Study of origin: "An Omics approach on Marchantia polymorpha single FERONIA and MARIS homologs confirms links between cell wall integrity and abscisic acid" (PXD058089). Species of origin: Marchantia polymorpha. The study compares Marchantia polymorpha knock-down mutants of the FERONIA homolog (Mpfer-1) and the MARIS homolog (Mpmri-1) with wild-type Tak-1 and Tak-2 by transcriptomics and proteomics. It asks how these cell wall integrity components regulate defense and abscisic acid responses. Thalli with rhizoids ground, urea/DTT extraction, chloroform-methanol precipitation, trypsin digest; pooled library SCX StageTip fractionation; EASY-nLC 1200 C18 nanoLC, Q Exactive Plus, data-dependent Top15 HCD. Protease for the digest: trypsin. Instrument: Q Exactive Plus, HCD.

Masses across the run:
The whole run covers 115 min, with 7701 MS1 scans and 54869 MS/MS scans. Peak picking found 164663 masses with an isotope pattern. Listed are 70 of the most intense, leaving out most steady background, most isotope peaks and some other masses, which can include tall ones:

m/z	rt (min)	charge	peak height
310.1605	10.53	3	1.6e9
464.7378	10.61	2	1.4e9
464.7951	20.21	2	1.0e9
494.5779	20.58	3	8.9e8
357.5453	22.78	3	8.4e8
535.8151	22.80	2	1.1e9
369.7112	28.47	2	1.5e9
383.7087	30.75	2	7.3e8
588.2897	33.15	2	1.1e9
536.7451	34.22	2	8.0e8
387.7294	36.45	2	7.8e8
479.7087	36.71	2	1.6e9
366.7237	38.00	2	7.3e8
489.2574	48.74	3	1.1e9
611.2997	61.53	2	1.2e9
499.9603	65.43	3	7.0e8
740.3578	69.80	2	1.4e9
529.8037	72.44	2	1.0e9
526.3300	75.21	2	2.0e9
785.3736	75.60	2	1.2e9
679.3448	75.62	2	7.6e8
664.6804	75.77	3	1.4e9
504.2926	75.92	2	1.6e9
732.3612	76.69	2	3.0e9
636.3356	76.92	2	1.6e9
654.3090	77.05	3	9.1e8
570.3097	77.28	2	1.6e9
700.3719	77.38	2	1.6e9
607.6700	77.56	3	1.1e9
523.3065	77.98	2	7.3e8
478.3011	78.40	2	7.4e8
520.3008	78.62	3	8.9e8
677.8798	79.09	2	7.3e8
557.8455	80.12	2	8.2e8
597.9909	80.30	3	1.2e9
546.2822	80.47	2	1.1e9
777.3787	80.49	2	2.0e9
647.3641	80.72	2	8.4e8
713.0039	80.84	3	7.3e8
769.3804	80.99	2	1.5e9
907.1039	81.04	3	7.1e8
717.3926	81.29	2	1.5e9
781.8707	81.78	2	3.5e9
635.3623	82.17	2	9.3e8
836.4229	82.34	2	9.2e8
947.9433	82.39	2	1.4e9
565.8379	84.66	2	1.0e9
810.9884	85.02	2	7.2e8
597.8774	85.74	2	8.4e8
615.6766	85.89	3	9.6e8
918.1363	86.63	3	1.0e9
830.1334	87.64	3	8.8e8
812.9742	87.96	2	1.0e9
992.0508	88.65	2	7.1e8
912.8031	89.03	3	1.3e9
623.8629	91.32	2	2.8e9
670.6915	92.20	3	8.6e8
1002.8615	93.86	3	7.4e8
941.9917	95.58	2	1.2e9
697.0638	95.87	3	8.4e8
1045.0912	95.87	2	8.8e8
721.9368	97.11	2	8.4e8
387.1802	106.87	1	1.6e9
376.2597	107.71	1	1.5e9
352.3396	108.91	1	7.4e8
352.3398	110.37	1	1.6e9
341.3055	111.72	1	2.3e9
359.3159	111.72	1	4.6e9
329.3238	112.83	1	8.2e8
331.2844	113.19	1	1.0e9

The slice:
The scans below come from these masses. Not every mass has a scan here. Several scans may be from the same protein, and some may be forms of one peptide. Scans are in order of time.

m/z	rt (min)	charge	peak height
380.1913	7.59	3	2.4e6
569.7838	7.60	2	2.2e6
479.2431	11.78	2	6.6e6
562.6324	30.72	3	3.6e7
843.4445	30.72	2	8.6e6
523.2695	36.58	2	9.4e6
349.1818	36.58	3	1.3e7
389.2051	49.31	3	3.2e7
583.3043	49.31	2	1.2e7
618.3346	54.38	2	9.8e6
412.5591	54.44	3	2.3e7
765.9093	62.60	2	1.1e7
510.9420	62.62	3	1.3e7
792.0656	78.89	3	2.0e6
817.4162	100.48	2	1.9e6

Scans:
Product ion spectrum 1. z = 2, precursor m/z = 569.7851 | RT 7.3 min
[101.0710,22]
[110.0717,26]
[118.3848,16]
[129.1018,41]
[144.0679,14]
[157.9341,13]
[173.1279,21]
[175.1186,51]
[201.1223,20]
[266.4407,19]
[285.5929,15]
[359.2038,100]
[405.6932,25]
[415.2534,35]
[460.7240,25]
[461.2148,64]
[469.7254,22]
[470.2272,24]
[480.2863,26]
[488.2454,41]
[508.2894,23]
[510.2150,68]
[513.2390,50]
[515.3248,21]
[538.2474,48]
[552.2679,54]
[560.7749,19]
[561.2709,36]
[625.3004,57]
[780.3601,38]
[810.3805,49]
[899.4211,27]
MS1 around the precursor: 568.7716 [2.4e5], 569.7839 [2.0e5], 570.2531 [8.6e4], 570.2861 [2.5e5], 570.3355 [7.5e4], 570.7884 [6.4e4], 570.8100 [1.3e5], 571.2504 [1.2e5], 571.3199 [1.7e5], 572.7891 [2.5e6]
Ranking: {"LSQGQHEPSR": 0.99}
Source protein: Longin domain-containing protein (AXG93_872s1020, A0A176VL59)
Ions assigned: 359.2038 = y3, 461.2148 = y8-NH3++, 625.3004 = y5, 175.1186 = y1, 513.2390 = y9++, 810.3805 = y7, 488.2454 = y4, 780.3601 = b7, 561.2709 = precursor-NH3++, 110.0717 = imm(H), 460.7240 = y8-H2O++, 405.6932 = y7++, 470.2272 = y4-H2O, 101.0710 = imm(Q), 469.7254 = y8++, 173.1279 = a2, 201.1223 = b2, 560.7749 = precursor-H2O++

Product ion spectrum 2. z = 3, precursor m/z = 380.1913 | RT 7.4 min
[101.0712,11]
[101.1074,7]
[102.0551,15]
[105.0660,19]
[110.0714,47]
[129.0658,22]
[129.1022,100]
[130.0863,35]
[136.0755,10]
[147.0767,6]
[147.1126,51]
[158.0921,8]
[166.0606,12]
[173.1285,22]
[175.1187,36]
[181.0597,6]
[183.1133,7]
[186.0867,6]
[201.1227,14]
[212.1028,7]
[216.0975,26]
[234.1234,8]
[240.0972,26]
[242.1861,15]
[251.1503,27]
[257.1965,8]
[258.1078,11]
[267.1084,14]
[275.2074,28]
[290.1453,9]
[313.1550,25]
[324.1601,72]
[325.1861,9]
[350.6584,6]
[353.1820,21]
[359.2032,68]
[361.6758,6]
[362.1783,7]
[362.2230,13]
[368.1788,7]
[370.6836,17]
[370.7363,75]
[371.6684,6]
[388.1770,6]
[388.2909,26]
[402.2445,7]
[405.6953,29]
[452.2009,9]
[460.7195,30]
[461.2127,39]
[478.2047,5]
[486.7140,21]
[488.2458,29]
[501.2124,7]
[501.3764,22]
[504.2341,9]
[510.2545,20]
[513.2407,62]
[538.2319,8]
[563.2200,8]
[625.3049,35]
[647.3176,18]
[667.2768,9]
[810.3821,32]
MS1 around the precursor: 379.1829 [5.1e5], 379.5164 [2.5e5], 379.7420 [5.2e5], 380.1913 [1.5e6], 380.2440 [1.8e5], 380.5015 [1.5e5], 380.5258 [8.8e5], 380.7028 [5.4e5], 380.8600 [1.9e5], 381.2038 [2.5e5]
Same neutral mass as scan 1, at another charge and at about the same time. Shared peaks include scan 1's b2, y1, y3, y4, y5, y7, y7++ and y9++.
Ranking: {"LSQGQHEPSR": 0.99}
Source protein: Longin domain-containing protein (AXG93_872s1020, A0A176VL59)
Ions assigned: 359.2032 = y3, 513.2407 = y9++, 110.0714 = imm(H), 461.2127 = y8-NH3++, 175.1187 = y1, 625.3049 = y5, 810.3821 = y7, 460.7195 = y8-H2O++, 405.6953 = y7++, 488.2458 = y4, 313.1550 = y5++, 173.1285 = a2, 102.0551 = imm(E), 201.1227 = b2, 101.0712 = imm(Q), 504.2341 = y9-H2O++, 158.0921 = y1-NH3, 368.1788 = y6-H2O++, 183.1133 = b2-H2O

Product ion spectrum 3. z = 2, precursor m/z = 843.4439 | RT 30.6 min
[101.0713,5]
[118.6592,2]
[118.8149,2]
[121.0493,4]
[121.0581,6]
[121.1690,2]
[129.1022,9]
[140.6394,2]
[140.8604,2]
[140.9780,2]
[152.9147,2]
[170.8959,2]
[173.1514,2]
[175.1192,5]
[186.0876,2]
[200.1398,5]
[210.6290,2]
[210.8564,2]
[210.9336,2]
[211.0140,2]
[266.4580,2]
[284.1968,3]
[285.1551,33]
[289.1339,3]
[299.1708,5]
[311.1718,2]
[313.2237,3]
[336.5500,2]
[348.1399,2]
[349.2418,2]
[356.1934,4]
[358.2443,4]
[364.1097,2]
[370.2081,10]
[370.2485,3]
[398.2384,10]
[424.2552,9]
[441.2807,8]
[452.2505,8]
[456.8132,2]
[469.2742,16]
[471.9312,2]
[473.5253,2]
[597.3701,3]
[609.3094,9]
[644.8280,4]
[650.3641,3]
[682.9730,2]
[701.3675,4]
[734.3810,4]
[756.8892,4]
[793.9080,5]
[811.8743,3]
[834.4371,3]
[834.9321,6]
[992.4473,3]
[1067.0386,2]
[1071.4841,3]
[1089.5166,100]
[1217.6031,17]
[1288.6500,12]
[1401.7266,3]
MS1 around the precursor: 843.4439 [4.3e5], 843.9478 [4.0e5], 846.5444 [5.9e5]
Ranking: {"VGQLAKPEESSGQTVR": 0.99}
Source protein: Cytochrome b5 heme-binding domain-containing protein (AXG93_4368s1010, A0A176VZI5)
Ions assigned: 1089.5166 = y10, 285.1551 = b3, 1217.6031 = y11, 469.2742 = b5, 1288.6500 = y12, 398.2384 = b4, 370.2081 = internal GQLA, 129.1022 = a2, 609.3094 = y11++, 441.2807 = a5, 452.2505 = b5-NH3, 834.9321 = precursor-NH3++, 175.1192 = y1, 793.9080 = y15++, 101.0713 = imm(Q), 200.1398 = internal AK, 299.1708 = internal GQL, 701.3675 = y13++, 734.3810 = y7, 644.8280 = y12++, 756.8892 = y14-NH3++, 313.2237 = internal LAK, 834.4371 = precursor-H2O++, 597.3701 = b6, 992.4473 = y9, 1401.7266 = y13, 186.0876 = internal GQ

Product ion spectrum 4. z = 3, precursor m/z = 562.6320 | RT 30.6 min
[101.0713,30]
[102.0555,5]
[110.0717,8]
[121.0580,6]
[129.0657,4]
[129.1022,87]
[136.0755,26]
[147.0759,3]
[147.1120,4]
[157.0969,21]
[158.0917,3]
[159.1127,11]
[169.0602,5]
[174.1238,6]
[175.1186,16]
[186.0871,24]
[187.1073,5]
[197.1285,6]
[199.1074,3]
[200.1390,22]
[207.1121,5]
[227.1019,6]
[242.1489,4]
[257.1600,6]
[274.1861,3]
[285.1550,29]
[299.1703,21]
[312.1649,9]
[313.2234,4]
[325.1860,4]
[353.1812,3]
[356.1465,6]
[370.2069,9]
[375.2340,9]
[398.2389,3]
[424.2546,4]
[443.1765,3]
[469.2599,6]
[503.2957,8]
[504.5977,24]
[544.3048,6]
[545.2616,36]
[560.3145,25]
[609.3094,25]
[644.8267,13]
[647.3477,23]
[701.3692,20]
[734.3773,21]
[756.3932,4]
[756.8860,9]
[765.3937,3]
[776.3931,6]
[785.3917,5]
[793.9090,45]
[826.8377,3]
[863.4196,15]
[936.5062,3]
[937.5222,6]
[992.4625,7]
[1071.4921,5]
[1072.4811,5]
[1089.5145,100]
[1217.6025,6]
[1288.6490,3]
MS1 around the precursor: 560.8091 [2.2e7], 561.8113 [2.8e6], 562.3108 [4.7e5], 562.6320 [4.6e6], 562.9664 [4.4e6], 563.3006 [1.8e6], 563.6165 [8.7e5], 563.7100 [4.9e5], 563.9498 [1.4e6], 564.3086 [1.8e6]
The same neutral mass as scan 3, at another charge and at about the same time. Recurring here: that scan's y9, y10, y11, y11++, y12, y12++, y13++ and y15++.
Ranking: {"VGQLAKPEESSGQTVR": 0.99}
Source protein: Cytochrome b5 heme-binding domain-containing protein (AXG93_4368s1010, A0A176VZI5)
Ions assigned: 1089.5145 = y10, 129.1022 = a2, 793.9090 = y15++, 545.2616 = y10++, 101.0713 = imm(Q), 285.1550 = b3, 609.3094 = y11++, 560.3145 = y5, 186.0871 = internal GQ, 647.3477 = y6, 200.1390 = internal AK, 299.1703 = internal GQL, 157.0969 = b2, 734.3773 = y7, 701.3692 = y13++, 175.1186 = y1, 863.4196 = y8, 644.8267 = y12++, 370.2069 = internal GQLA, 756.8860 = y14-NH3++, 375.2340 = y3, 503.2957 = y4, 992.4625 = y9, 356.1465 = internal PEE, 257.1600 = a3, 1217.6025 = y11, 227.1019 = internal PE, 785.3917 = y15-NH3++, 102.0555 = imm(E), 1072.4811 = y10-NH3, 756.3932 = b15++, 242.1489 = internal QL, 313.2234 = internal LAK, 765.3937 = y14++, 443.1765 = internal PEES, 1288.6490 = y12, 158.0917 = y1-NH3, 274.1861 = y2, 199.1074 = internal PE-CO, 398.2389 = b4

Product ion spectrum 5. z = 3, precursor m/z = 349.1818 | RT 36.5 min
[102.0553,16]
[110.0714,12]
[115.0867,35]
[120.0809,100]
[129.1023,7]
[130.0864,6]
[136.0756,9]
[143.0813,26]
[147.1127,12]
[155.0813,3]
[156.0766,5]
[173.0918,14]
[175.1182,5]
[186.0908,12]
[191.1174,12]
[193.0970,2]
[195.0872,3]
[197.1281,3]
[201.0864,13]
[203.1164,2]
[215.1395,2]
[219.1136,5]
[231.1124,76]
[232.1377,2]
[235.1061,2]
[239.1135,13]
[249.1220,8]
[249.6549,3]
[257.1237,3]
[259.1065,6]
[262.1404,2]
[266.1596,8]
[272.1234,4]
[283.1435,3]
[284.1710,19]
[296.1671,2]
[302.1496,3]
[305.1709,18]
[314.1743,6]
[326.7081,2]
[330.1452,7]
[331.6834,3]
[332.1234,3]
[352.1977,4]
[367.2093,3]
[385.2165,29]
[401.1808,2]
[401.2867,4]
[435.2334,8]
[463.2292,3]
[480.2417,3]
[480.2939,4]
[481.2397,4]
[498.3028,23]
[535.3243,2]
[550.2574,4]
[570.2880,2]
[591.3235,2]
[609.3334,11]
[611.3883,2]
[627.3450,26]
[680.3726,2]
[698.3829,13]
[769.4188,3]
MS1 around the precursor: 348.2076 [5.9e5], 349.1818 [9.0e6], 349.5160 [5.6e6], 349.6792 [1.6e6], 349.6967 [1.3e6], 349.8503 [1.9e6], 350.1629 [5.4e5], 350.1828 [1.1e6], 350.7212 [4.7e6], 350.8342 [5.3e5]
Ranking: {"EFAAELTHK": 0.99}
Source protein: Geranylgeranyl diphosphate synthase (AXG93_2253s1070, A0A176VUZ2)
Ions assigned: 120.0809 = imm(F), 115.0867 = internal AA-CO, 385.2165 = y3, 627.3450 = y5, 143.0813 = internal AA, 498.3028 = y4, 284.1710 = y2, 305.1709 = y5-H2O++, 102.0553 = a1, 173.0918 = internal AE-CO, 201.0864 = internal AE, 698.3829 = y6, 239.1135 = internal TH, 110.0714 = imm(H), 147.1127 = y1, 191.1174 = internal FA-CO, 609.3334 = y5-H2O, 266.1596 = y2-H2O, 249.1220 = a2, 330.1452 = b3-H2O, 129.1023 = y1-H2O, 130.0864 = y1-NH3, 259.1065 = b2-H2O, 314.1743 = y5++, 219.1136 = internal FA, 352.1977 = internal LTH, 272.1234 = internal AAE, 481.2397 = internal ELTH, 480.2939 = y4-H2O, 249.6549 = y4++, 367.2093 = y3-H2O, 197.1281 = internal LT-H2O, 769.4188 = y7, 680.3726 = y6-H2O, 215.1395 = internal LT, 401.1808 = b4-H2O

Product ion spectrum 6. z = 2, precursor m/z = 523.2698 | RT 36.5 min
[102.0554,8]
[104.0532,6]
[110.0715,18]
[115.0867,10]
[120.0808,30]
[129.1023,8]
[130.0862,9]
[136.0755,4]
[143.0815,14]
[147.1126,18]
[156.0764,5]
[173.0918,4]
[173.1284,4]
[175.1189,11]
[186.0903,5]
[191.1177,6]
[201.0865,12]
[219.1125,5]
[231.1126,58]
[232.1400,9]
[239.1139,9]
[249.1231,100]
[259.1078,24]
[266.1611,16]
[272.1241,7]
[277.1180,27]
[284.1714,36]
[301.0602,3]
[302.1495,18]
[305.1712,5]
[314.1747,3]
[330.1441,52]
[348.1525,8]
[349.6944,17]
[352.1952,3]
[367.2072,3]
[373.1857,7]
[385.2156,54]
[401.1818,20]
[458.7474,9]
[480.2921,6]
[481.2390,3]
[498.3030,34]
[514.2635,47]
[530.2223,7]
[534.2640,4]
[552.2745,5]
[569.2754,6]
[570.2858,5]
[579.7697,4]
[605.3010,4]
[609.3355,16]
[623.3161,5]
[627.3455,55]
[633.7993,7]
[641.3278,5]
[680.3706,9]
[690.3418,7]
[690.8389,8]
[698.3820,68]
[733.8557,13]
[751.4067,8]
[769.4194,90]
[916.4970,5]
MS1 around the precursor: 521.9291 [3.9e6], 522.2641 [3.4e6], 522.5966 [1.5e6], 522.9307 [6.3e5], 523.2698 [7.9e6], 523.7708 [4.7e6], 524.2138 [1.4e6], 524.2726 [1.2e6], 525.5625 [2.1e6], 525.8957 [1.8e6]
The same neutral mass as scan 5, in a different charge state and at about the same time. Recurring here: that scan's y1, y2, y3, y4, y5, y5++, y6 and y7.
Ranking: {"EFAAELTHK": 0.99}
Source protein: Geranylgeranyl diphosphate synthase (AXG93_2253s1070, A0A176VUZ2)
Ions assigned: 249.1231 = a2, 769.4194 = y7, 698.3820 = y6, 627.3455 = y5, 385.2156 = y3, 330.1441 = b3-H2O, 514.2635 = precursor-H2O++, 284.1714 = y2, 498.3030 = y4, 120.0808 = imm(F), 277.1180 = b2, 259.1078 = b2-H2O, 401.1818 = b4-H2O, 147.1126 = y1, 110.0715 = imm(H), 349.6944 = y6++, 609.3355 = y5-H2O, 266.1611 = y2-H2O, 143.0815 = internal AA, 201.0865 = internal AE, 115.0867 = internal AA-CO, 458.7474 = y8++, 239.1139 = internal TH, 680.3706 = y6-H2O, 130.0862 = y1-NH3, 129.1023 = y1-H2O, 751.4067 = y7-H2O, 102.0554 = a1, 348.1525 = b3, 272.1241 = internal AAE, 530.2223 = b5-H2O, 480.2921 = y4-H2O, 191.1177 = internal FA-CO, 219.1125 = internal FA, 305.1712 = y5-H2O++, 173.0918 = internal AE-CO, 314.1747 = y5++, 481.2390 = internal ELTH, 352.1952 = internal LTH, 367.2072 = y3-H2O

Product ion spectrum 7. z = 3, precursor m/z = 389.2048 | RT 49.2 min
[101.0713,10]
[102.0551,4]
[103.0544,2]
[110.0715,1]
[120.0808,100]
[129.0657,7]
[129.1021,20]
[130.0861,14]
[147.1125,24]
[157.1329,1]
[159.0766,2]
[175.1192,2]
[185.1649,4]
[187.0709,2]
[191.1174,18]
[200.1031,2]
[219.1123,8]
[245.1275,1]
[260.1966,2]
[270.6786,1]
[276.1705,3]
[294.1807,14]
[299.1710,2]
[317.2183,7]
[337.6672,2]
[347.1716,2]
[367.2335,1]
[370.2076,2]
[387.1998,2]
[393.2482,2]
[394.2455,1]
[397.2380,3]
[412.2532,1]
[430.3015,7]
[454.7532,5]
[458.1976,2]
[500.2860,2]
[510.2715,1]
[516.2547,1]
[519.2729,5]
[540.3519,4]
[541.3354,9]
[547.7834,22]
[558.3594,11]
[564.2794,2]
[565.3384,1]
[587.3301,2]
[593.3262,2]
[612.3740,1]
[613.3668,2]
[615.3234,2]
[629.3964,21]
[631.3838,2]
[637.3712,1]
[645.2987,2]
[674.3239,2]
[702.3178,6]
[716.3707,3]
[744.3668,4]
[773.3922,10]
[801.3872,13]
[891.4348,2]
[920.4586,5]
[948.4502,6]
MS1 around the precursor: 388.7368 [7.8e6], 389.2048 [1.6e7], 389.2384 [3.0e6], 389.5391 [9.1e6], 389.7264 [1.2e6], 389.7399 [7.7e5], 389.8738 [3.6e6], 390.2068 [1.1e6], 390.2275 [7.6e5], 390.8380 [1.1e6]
Ranking: {"AGEDRPFVFK": 0.99}
Source protein: Geranylgeranyl diphosphate synthase (AXG93_2253s1070, A0A176VUZ2)
Ions assigned: 120.0808 = imm(F), 147.1125 = y1, 547.7834 = y9++, 129.1021 = y1-H2O, 294.1807 = y2, 130.0861 = y1-NH3, 101.0713 = a2, 129.0657 = b2, 454.7532 = y7++, 519.2729 = y8++, 102.0551 = imm(E), 397.2380 = y6++, 276.1705 = y2-H2O, 458.1976 = internal GEDR, 159.0766 = internal GE-CO, 393.2482 = y3, 187.0709 = internal GE, 245.1275 = internal PF, 516.2547 = internal DRPF, 510.2715 = y8-H2O++, 637.3712 = y5

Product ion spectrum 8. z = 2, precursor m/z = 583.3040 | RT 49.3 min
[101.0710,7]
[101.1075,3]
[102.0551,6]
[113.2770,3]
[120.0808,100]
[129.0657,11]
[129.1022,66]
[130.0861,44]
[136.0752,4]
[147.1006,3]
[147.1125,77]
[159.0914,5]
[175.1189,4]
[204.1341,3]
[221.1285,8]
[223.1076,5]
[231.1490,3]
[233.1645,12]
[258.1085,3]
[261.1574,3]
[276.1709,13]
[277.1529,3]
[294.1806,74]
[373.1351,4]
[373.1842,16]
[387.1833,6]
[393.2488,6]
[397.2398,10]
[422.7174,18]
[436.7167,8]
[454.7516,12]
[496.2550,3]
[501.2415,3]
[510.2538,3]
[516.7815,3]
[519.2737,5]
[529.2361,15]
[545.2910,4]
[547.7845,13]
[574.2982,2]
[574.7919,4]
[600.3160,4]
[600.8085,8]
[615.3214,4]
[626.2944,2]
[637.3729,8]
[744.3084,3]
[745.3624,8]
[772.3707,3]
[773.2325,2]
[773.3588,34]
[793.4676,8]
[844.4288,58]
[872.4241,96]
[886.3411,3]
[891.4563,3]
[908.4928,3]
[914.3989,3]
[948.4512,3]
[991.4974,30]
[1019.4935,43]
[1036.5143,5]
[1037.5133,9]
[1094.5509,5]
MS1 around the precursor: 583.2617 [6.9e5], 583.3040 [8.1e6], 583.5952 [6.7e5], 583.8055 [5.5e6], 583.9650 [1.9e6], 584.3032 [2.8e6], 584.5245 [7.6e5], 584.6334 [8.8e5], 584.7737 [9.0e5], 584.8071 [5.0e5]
Same neutral mass as scan 7, at another charge and at about the same time. Shared peaks include scan 7's y1, y2, y3, y5, y6++, y7++, y8++ and y9++.
Ranking: {"AGEDRPFVFK": 0.99}
Source protein: Geranylgeranyl diphosphate synthase (AXG93_2253s1070, A0A176VUZ2)
Ions assigned: 120.0808 = imm(F), 872.4241 = b8, 147.1125 = y1, 294.1806 = y2, 129.1022 = y1-H2O, 844.4288 = a8, 130.0861 = y1-NH3, 1019.4935 = b9, 773.3588 = b7, 991.4974 = a9, 529.2361 = b5, 276.1709 = y2-H2O, 547.7845 = y9++, 454.7516 = y7++, 129.0657 = b2, 397.2398 = y6++, 745.3624 = a7, 793.4676 = y6, 436.7167 = b8++, 637.3729 = y5, 101.0710 = a2, 387.1833 = b7++, 393.2488 = y3, 102.0551 = imm(E), 519.2737 = y8++, 574.7919 = precursor-NH3++, 373.1351 = b4, 501.2415 = b9-H2O++, 908.4928 = y7, 101.1075 = imm(K), 277.1529 = y2-NH3, 510.2538 = b9++, 258.1085 = b3, 574.2982 = precursor-H2O++, 626.2944 = b6

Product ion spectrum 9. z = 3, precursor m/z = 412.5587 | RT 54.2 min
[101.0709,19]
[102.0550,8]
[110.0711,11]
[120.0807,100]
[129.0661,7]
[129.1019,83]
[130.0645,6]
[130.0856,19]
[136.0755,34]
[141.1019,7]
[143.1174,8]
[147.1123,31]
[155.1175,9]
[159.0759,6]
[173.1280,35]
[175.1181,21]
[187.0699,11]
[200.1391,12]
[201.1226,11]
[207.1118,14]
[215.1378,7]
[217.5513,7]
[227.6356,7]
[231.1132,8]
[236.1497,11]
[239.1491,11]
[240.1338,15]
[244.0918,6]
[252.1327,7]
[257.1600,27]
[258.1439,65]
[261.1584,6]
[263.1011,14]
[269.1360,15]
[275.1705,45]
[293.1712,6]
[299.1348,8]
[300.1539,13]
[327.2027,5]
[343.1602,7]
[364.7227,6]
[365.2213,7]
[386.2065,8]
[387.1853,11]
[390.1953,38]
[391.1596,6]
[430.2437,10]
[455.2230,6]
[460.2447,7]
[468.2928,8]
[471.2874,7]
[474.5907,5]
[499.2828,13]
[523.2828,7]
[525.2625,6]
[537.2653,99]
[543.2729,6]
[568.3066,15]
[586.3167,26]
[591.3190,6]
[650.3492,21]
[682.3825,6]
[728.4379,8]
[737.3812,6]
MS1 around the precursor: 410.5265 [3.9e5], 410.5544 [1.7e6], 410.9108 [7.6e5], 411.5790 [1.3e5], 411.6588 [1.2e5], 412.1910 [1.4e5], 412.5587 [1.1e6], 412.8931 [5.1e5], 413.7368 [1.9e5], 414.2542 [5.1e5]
Ranking: {"AKGELSIFDQK": 0.99}
Source protein: Geranylgeranyl diphosphate synthase (AXG93_2253s1070, A0A176VUZ2)
Ions assigned: 120.0807 = b3-H2O++, 537.2653 = y4, 129.1019 = y1-H2O, 258.1439 = y2-NH3, 275.1705 = y2, 390.1953 = y3, 173.1280 = internal LS-CO, 147.1123 = y1, 257.1600 = b3, 586.3167 = b6, 650.3492 = y5, 101.0709 = imm(Q), 130.0856 = y1-NH3, 568.3066 = b6-H2O, 240.1338 = b3-NH3, 269.1360 = y4++, 263.1011 = internal FD, 499.2828 = b5, 300.1539 = internal GEL, 200.1391 = b2, 187.0699 = internal GE, 239.1491 = b3-H2O, 201.1226 = internal LS, 387.1853 = internal GELS, 102.0550 = imm(E), 386.2065 = b4, 471.2874 = a5, 244.0918 = internal DQ, 737.3812 = y6, 159.0759 = internal GE-CO, 261.1584 = internal IF, 391.1596 = internal FDQ

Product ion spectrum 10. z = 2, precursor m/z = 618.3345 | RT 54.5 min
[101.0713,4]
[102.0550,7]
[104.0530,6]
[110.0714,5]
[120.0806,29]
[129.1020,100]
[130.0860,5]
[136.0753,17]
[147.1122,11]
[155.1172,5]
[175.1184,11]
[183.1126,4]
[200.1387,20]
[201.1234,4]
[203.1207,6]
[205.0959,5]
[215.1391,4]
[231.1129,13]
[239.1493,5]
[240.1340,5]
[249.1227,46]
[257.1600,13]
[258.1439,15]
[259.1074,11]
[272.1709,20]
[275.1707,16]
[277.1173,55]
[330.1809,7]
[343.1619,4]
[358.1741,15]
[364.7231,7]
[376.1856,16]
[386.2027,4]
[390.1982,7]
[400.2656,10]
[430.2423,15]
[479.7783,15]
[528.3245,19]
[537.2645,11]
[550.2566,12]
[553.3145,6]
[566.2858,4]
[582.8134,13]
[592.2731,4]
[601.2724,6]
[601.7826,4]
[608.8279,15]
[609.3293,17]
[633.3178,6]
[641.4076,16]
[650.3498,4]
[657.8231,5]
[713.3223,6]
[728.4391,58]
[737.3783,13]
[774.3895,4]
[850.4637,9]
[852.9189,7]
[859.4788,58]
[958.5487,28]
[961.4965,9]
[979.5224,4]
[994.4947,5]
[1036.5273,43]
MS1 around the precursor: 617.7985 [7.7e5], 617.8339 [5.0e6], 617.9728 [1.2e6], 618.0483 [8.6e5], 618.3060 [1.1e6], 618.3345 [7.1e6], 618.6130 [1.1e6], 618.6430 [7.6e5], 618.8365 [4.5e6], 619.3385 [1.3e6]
The same neutral mass as scan 9, in a different charge state and at about the same time. The peaks in common include that scan's b3, b4, y1, y2, y3, y4, y5 and y6.
Ranking: {"AKGELSIFDQK": 0.99}
Source protein: Geranylgeranyl diphosphate synthase (AXG93_2253s1070, A0A176VUZ2)
Ions assigned: 129.1020 = y1-H2O, 1036.5273 = y9, 120.0806 = imm(F), 200.1387 = b2, 609.3293 = precursor-H2O++, 376.1856 = internal IFD, 275.1707 = y2, 258.1439 = y2-NH3, 737.3783 = y6, 257.1600 = b3, 582.8134 = y10++, 537.2645 = y4, 147.1122 = y1, 850.4637 = y7, 961.4965 = b9, 102.0550 = imm(E), 390.1982 = y3, 633.3178 = y5-NH3, 130.0860 = y1-NH3, 239.1493 = b3-H2O, 240.1340 = b3-NH3, 650.3498 = y5, 386.2027 = b4, 183.1126 = b2-NH3, 101.0713 = imm(Q)

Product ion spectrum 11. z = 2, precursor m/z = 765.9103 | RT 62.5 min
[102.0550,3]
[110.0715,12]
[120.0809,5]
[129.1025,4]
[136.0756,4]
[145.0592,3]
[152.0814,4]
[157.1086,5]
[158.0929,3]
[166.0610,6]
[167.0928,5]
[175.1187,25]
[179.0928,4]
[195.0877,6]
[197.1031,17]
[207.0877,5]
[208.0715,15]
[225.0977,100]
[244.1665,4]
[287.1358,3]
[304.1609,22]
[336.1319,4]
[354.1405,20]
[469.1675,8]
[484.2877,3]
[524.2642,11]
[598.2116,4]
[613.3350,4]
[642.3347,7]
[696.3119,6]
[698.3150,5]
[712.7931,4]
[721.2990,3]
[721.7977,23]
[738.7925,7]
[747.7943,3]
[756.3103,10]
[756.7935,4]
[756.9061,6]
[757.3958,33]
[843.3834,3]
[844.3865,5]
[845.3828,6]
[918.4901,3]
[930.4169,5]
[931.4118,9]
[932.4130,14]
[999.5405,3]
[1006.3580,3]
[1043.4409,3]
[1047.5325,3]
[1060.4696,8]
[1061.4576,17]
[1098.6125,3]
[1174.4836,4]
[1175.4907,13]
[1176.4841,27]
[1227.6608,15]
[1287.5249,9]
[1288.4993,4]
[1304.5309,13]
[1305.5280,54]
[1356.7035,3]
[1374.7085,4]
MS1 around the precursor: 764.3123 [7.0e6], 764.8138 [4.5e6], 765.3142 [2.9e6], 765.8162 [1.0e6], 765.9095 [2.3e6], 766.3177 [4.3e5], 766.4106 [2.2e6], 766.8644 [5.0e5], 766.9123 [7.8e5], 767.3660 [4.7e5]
Ranking: {"RVVEEVSSIVEER": 0.99}
Source protein: Geranylgeranyl diphosphate synthase (AXG93_2253s1070, A0A176VUZ2)
Ions assigned: 757.3958 = precursor-NH3++, 175.1187 = y1, 304.1609 = y2, 1227.6608 = b11, 524.2642 = y9++, 756.9061 = precursor-H2O++, 157.1086 = y1-H2O, 613.3350 = b5, 1374.7085 = y12, 918.4901 = y8, 1098.6125 = b10, 1356.7035 = b12, 1047.5325 = y9, 158.0929 = y1-NH3, 999.5405 = b9, 484.2877 = b4, 102.0550 = imm(E), 287.1358 = y2-NH3

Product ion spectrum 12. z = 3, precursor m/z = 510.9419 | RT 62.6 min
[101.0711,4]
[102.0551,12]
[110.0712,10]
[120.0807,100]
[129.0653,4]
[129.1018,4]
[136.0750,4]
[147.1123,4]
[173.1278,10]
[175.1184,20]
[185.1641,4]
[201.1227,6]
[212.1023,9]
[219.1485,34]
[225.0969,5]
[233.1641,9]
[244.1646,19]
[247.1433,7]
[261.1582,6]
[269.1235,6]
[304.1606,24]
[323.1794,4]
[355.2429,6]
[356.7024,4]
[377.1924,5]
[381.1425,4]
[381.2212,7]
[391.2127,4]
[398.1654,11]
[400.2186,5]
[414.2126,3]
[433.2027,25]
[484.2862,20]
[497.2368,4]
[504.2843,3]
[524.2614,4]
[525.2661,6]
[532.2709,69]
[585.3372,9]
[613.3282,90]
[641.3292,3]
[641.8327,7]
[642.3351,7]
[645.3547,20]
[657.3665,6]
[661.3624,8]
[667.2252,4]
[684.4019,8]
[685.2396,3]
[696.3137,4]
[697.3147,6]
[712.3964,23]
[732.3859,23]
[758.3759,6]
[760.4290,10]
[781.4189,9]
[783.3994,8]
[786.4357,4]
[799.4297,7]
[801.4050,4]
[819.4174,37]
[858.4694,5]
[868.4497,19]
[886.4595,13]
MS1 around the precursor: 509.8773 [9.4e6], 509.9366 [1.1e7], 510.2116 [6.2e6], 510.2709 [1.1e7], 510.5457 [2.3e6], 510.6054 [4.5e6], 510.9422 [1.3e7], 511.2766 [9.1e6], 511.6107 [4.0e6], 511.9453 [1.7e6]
The same neutral mass as scan 11, at another charge and at about the same time. Recurring here: that scan's b4, b5, y1 and y2.
Ranking: {"RVVEEVSSIVEER": 0.99}
Source protein: Geranylgeranyl diphosphate synthase (AXG93_2253s1070, A0A176VUZ2)
Ions assigned: 120.0807 = b2-NH3++, 613.3282 = b5, 532.2709 = y4, 819.4174 = y7, 433.2027 = y3, 304.1606 = y2, 732.3859 = y6, 712.3964 = b6, 484.2862 = b4, 175.1184 = y1, 645.3547 = y5, 868.4497 = b8-H2O, 886.4595 = b8, 102.0551 = imm(E), 173.1278 = internal SI-CO, 781.4189 = b7-H2O, 585.3372 = a5, 684.4019 = a6, 799.4297 = b7, 355.2429 = b3, 201.1227 = internal SI, 400.2186 = b7++, 858.4694 = a8, 801.4050 = y7-H2O, 391.2127 = b7-H2O++, 356.7024 = b6++, 323.1794 = y5++

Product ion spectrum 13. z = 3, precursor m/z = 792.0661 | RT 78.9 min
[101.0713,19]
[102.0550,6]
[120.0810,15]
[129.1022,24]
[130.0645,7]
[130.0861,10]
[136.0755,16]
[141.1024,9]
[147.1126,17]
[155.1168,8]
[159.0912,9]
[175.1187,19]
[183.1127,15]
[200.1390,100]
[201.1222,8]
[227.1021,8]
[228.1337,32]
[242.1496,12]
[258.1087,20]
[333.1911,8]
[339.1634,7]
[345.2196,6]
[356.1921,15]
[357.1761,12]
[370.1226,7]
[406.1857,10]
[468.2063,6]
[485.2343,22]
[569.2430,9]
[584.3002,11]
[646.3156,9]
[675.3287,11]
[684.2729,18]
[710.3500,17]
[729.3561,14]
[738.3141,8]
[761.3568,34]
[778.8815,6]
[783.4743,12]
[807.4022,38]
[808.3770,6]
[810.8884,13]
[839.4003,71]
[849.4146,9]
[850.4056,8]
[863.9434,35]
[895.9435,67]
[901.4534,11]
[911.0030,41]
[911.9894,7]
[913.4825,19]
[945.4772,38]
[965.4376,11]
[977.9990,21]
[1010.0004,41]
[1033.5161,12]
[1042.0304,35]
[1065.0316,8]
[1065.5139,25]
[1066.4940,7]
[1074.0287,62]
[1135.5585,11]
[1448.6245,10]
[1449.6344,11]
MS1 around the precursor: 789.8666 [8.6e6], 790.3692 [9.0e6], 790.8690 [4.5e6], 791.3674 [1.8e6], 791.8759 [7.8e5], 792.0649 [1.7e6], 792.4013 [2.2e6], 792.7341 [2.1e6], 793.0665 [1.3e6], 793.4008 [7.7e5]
Ranking: {"NIQEVLGVGDRLDQVSQM(+15.99)SNR": 0.99}
Source protein: Longin domain-containing protein (AXG93_872s1020, A0A176VL59)
Ions assigned: 200.1390 = a2, 839.4003 = y15++, 895.9435 = y16++, 1074.0287 = y19++, 1010.0004 = y18++, 945.4772 = y17++, 807.4022 = y15-CH4SO++, 863.9434 = y16-CH4SO++, 1042.0304 = y19-CH4SO++, 761.3568 = y13++, 228.1337 = b2, 1065.5139 = y19-NH3++, 485.2343 = b4, 977.9990 = y18-CH4SO++, 258.1087 = internal QE, 101.0713 = imm(Q), 175.1187 = y1, 913.4825 = y17-CH4SO++, 356.1921 = b3, 729.3561 = y13-CH4SO++, 810.8884 = y14++, 242.1496 = internal IQ, 357.1761 = internal QEV, 675.3287 = y11++, 584.3002 = b5, 965.4376 = y8, 1065.0316 = y19-H2O++, 738.3141 = y6, 339.1634 = b3-NH3, 102.0550 = imm(E), 468.2063 = b4-NH3

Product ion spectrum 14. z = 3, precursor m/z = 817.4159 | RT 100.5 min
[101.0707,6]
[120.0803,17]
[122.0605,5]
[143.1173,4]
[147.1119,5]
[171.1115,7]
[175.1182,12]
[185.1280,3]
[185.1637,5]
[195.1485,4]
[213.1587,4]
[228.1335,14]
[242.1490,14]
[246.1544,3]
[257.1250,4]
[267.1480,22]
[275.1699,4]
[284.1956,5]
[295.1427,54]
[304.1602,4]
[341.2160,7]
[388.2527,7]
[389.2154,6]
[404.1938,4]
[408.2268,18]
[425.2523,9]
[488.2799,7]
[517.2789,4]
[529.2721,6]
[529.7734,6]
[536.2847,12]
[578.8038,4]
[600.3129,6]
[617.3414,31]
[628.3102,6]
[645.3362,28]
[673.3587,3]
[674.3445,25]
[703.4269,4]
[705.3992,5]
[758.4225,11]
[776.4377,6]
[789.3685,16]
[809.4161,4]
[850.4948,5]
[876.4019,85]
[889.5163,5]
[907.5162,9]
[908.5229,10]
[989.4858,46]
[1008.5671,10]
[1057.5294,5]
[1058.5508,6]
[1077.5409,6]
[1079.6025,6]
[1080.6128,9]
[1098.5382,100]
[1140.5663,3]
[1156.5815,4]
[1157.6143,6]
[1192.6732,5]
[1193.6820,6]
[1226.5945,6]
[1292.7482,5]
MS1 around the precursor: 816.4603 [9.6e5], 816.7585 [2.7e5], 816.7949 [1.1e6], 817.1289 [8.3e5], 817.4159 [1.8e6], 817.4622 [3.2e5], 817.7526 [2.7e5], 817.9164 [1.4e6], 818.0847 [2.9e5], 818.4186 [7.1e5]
Ranking: {"FGEDTAVLAGDALLSFAFEHIAR": 0.35}
Source protein: Geranylgeranyl diphosphate synthase (AXG93_2253s1070, A0A176VUZ2), if the peptide is right
Ions assigned: 120.0803 = imm(F), 175.1182 = y1, 1077.5409 = y9, 809.4161 = y15++, 246.1544 = y2
Apparently also in the isolation window: INIFNAAQQGVVIATGFTTIIQK (3+), giving 147.1119 = y1, 228.1335 = b2, 275.1699 = y2, 341.2160 = b3, 388.2527 = y3, 1008.5671 = y9, 1079.6025 = y10

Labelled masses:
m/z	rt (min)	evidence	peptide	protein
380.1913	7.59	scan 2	LSQGQHEPSR	Longin domain-containing protein (A0A176VL59)
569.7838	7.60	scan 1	LSQGQHEPSR	Longin domain-containing protein (A0A176VL59)
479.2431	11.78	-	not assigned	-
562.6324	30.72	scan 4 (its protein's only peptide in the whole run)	VGQLAKPEESSGQTVR	Cytochrome b5 heme-binding domain-containing protein (A0A176VZI5) (rests on one peptide)
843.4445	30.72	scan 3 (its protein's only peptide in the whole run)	VGQLAKPEESSGQTVR	Cytochrome b5 heme-binding domain-containing protein (A0A176VZI5) (rests on one peptide)
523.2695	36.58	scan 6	EFAAELTHK	Geranylgeranyl diphosphate synthase (A0A176VUZ2)
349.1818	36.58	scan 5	EFAAELTHK	Geranylgeranyl diphosphate synthase (A0A176VUZ2)
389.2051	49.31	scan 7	AGEDRPFVFK	Geranylgeranyl diphosphate synthase (A0A176VUZ2)
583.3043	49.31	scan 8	AGEDRPFVFK	Geranylgeranyl diphosphate synthase (A0A176VUZ2)
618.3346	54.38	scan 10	AKGELSIFDQK	Geranylgeranyl diphosphate synthase (A0A176VUZ2)
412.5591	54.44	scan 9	AKGELSIFDQK	Geranylgeranyl diphosphate synthase (A0A176VUZ2)
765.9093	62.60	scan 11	RVVEEVSSIVEER	Geranylgeranyl diphosphate synthase (A0A176VUZ2)
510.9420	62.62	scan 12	RVVEEVSSIVEER	Geranylgeranyl diphosphate synthase (A0A176VUZ2)
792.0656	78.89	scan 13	NIQEVLGVGDRLDQVSQM(+15.99)SNR	Longin domain-containing protein (A0A176VL59)
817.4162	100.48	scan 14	FGEDTAVLAGDALLSFAFEHIAR (only a guess)	Geranylgeranyl diphosphate synthase (A0A176VUZ2), if the peptide is right

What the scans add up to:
- Scans 1, 2 and 13: 2 peptides of Longin domain-containing protein (AXG93_872s1020, A0A176VL59). These scans cover residues 213-222 and 323-343 of its 389 residues.
- Scans 5, 6, 7, 8, 9, 10, 11 and 12: 4 peptides of Geranylgeranyl diphosphate synthase (AXG93_2253s1070, A0A176VUZ2). These scans cover residues 175-197 and 451-470 of its 487 residues. Scan 14 may belong here too.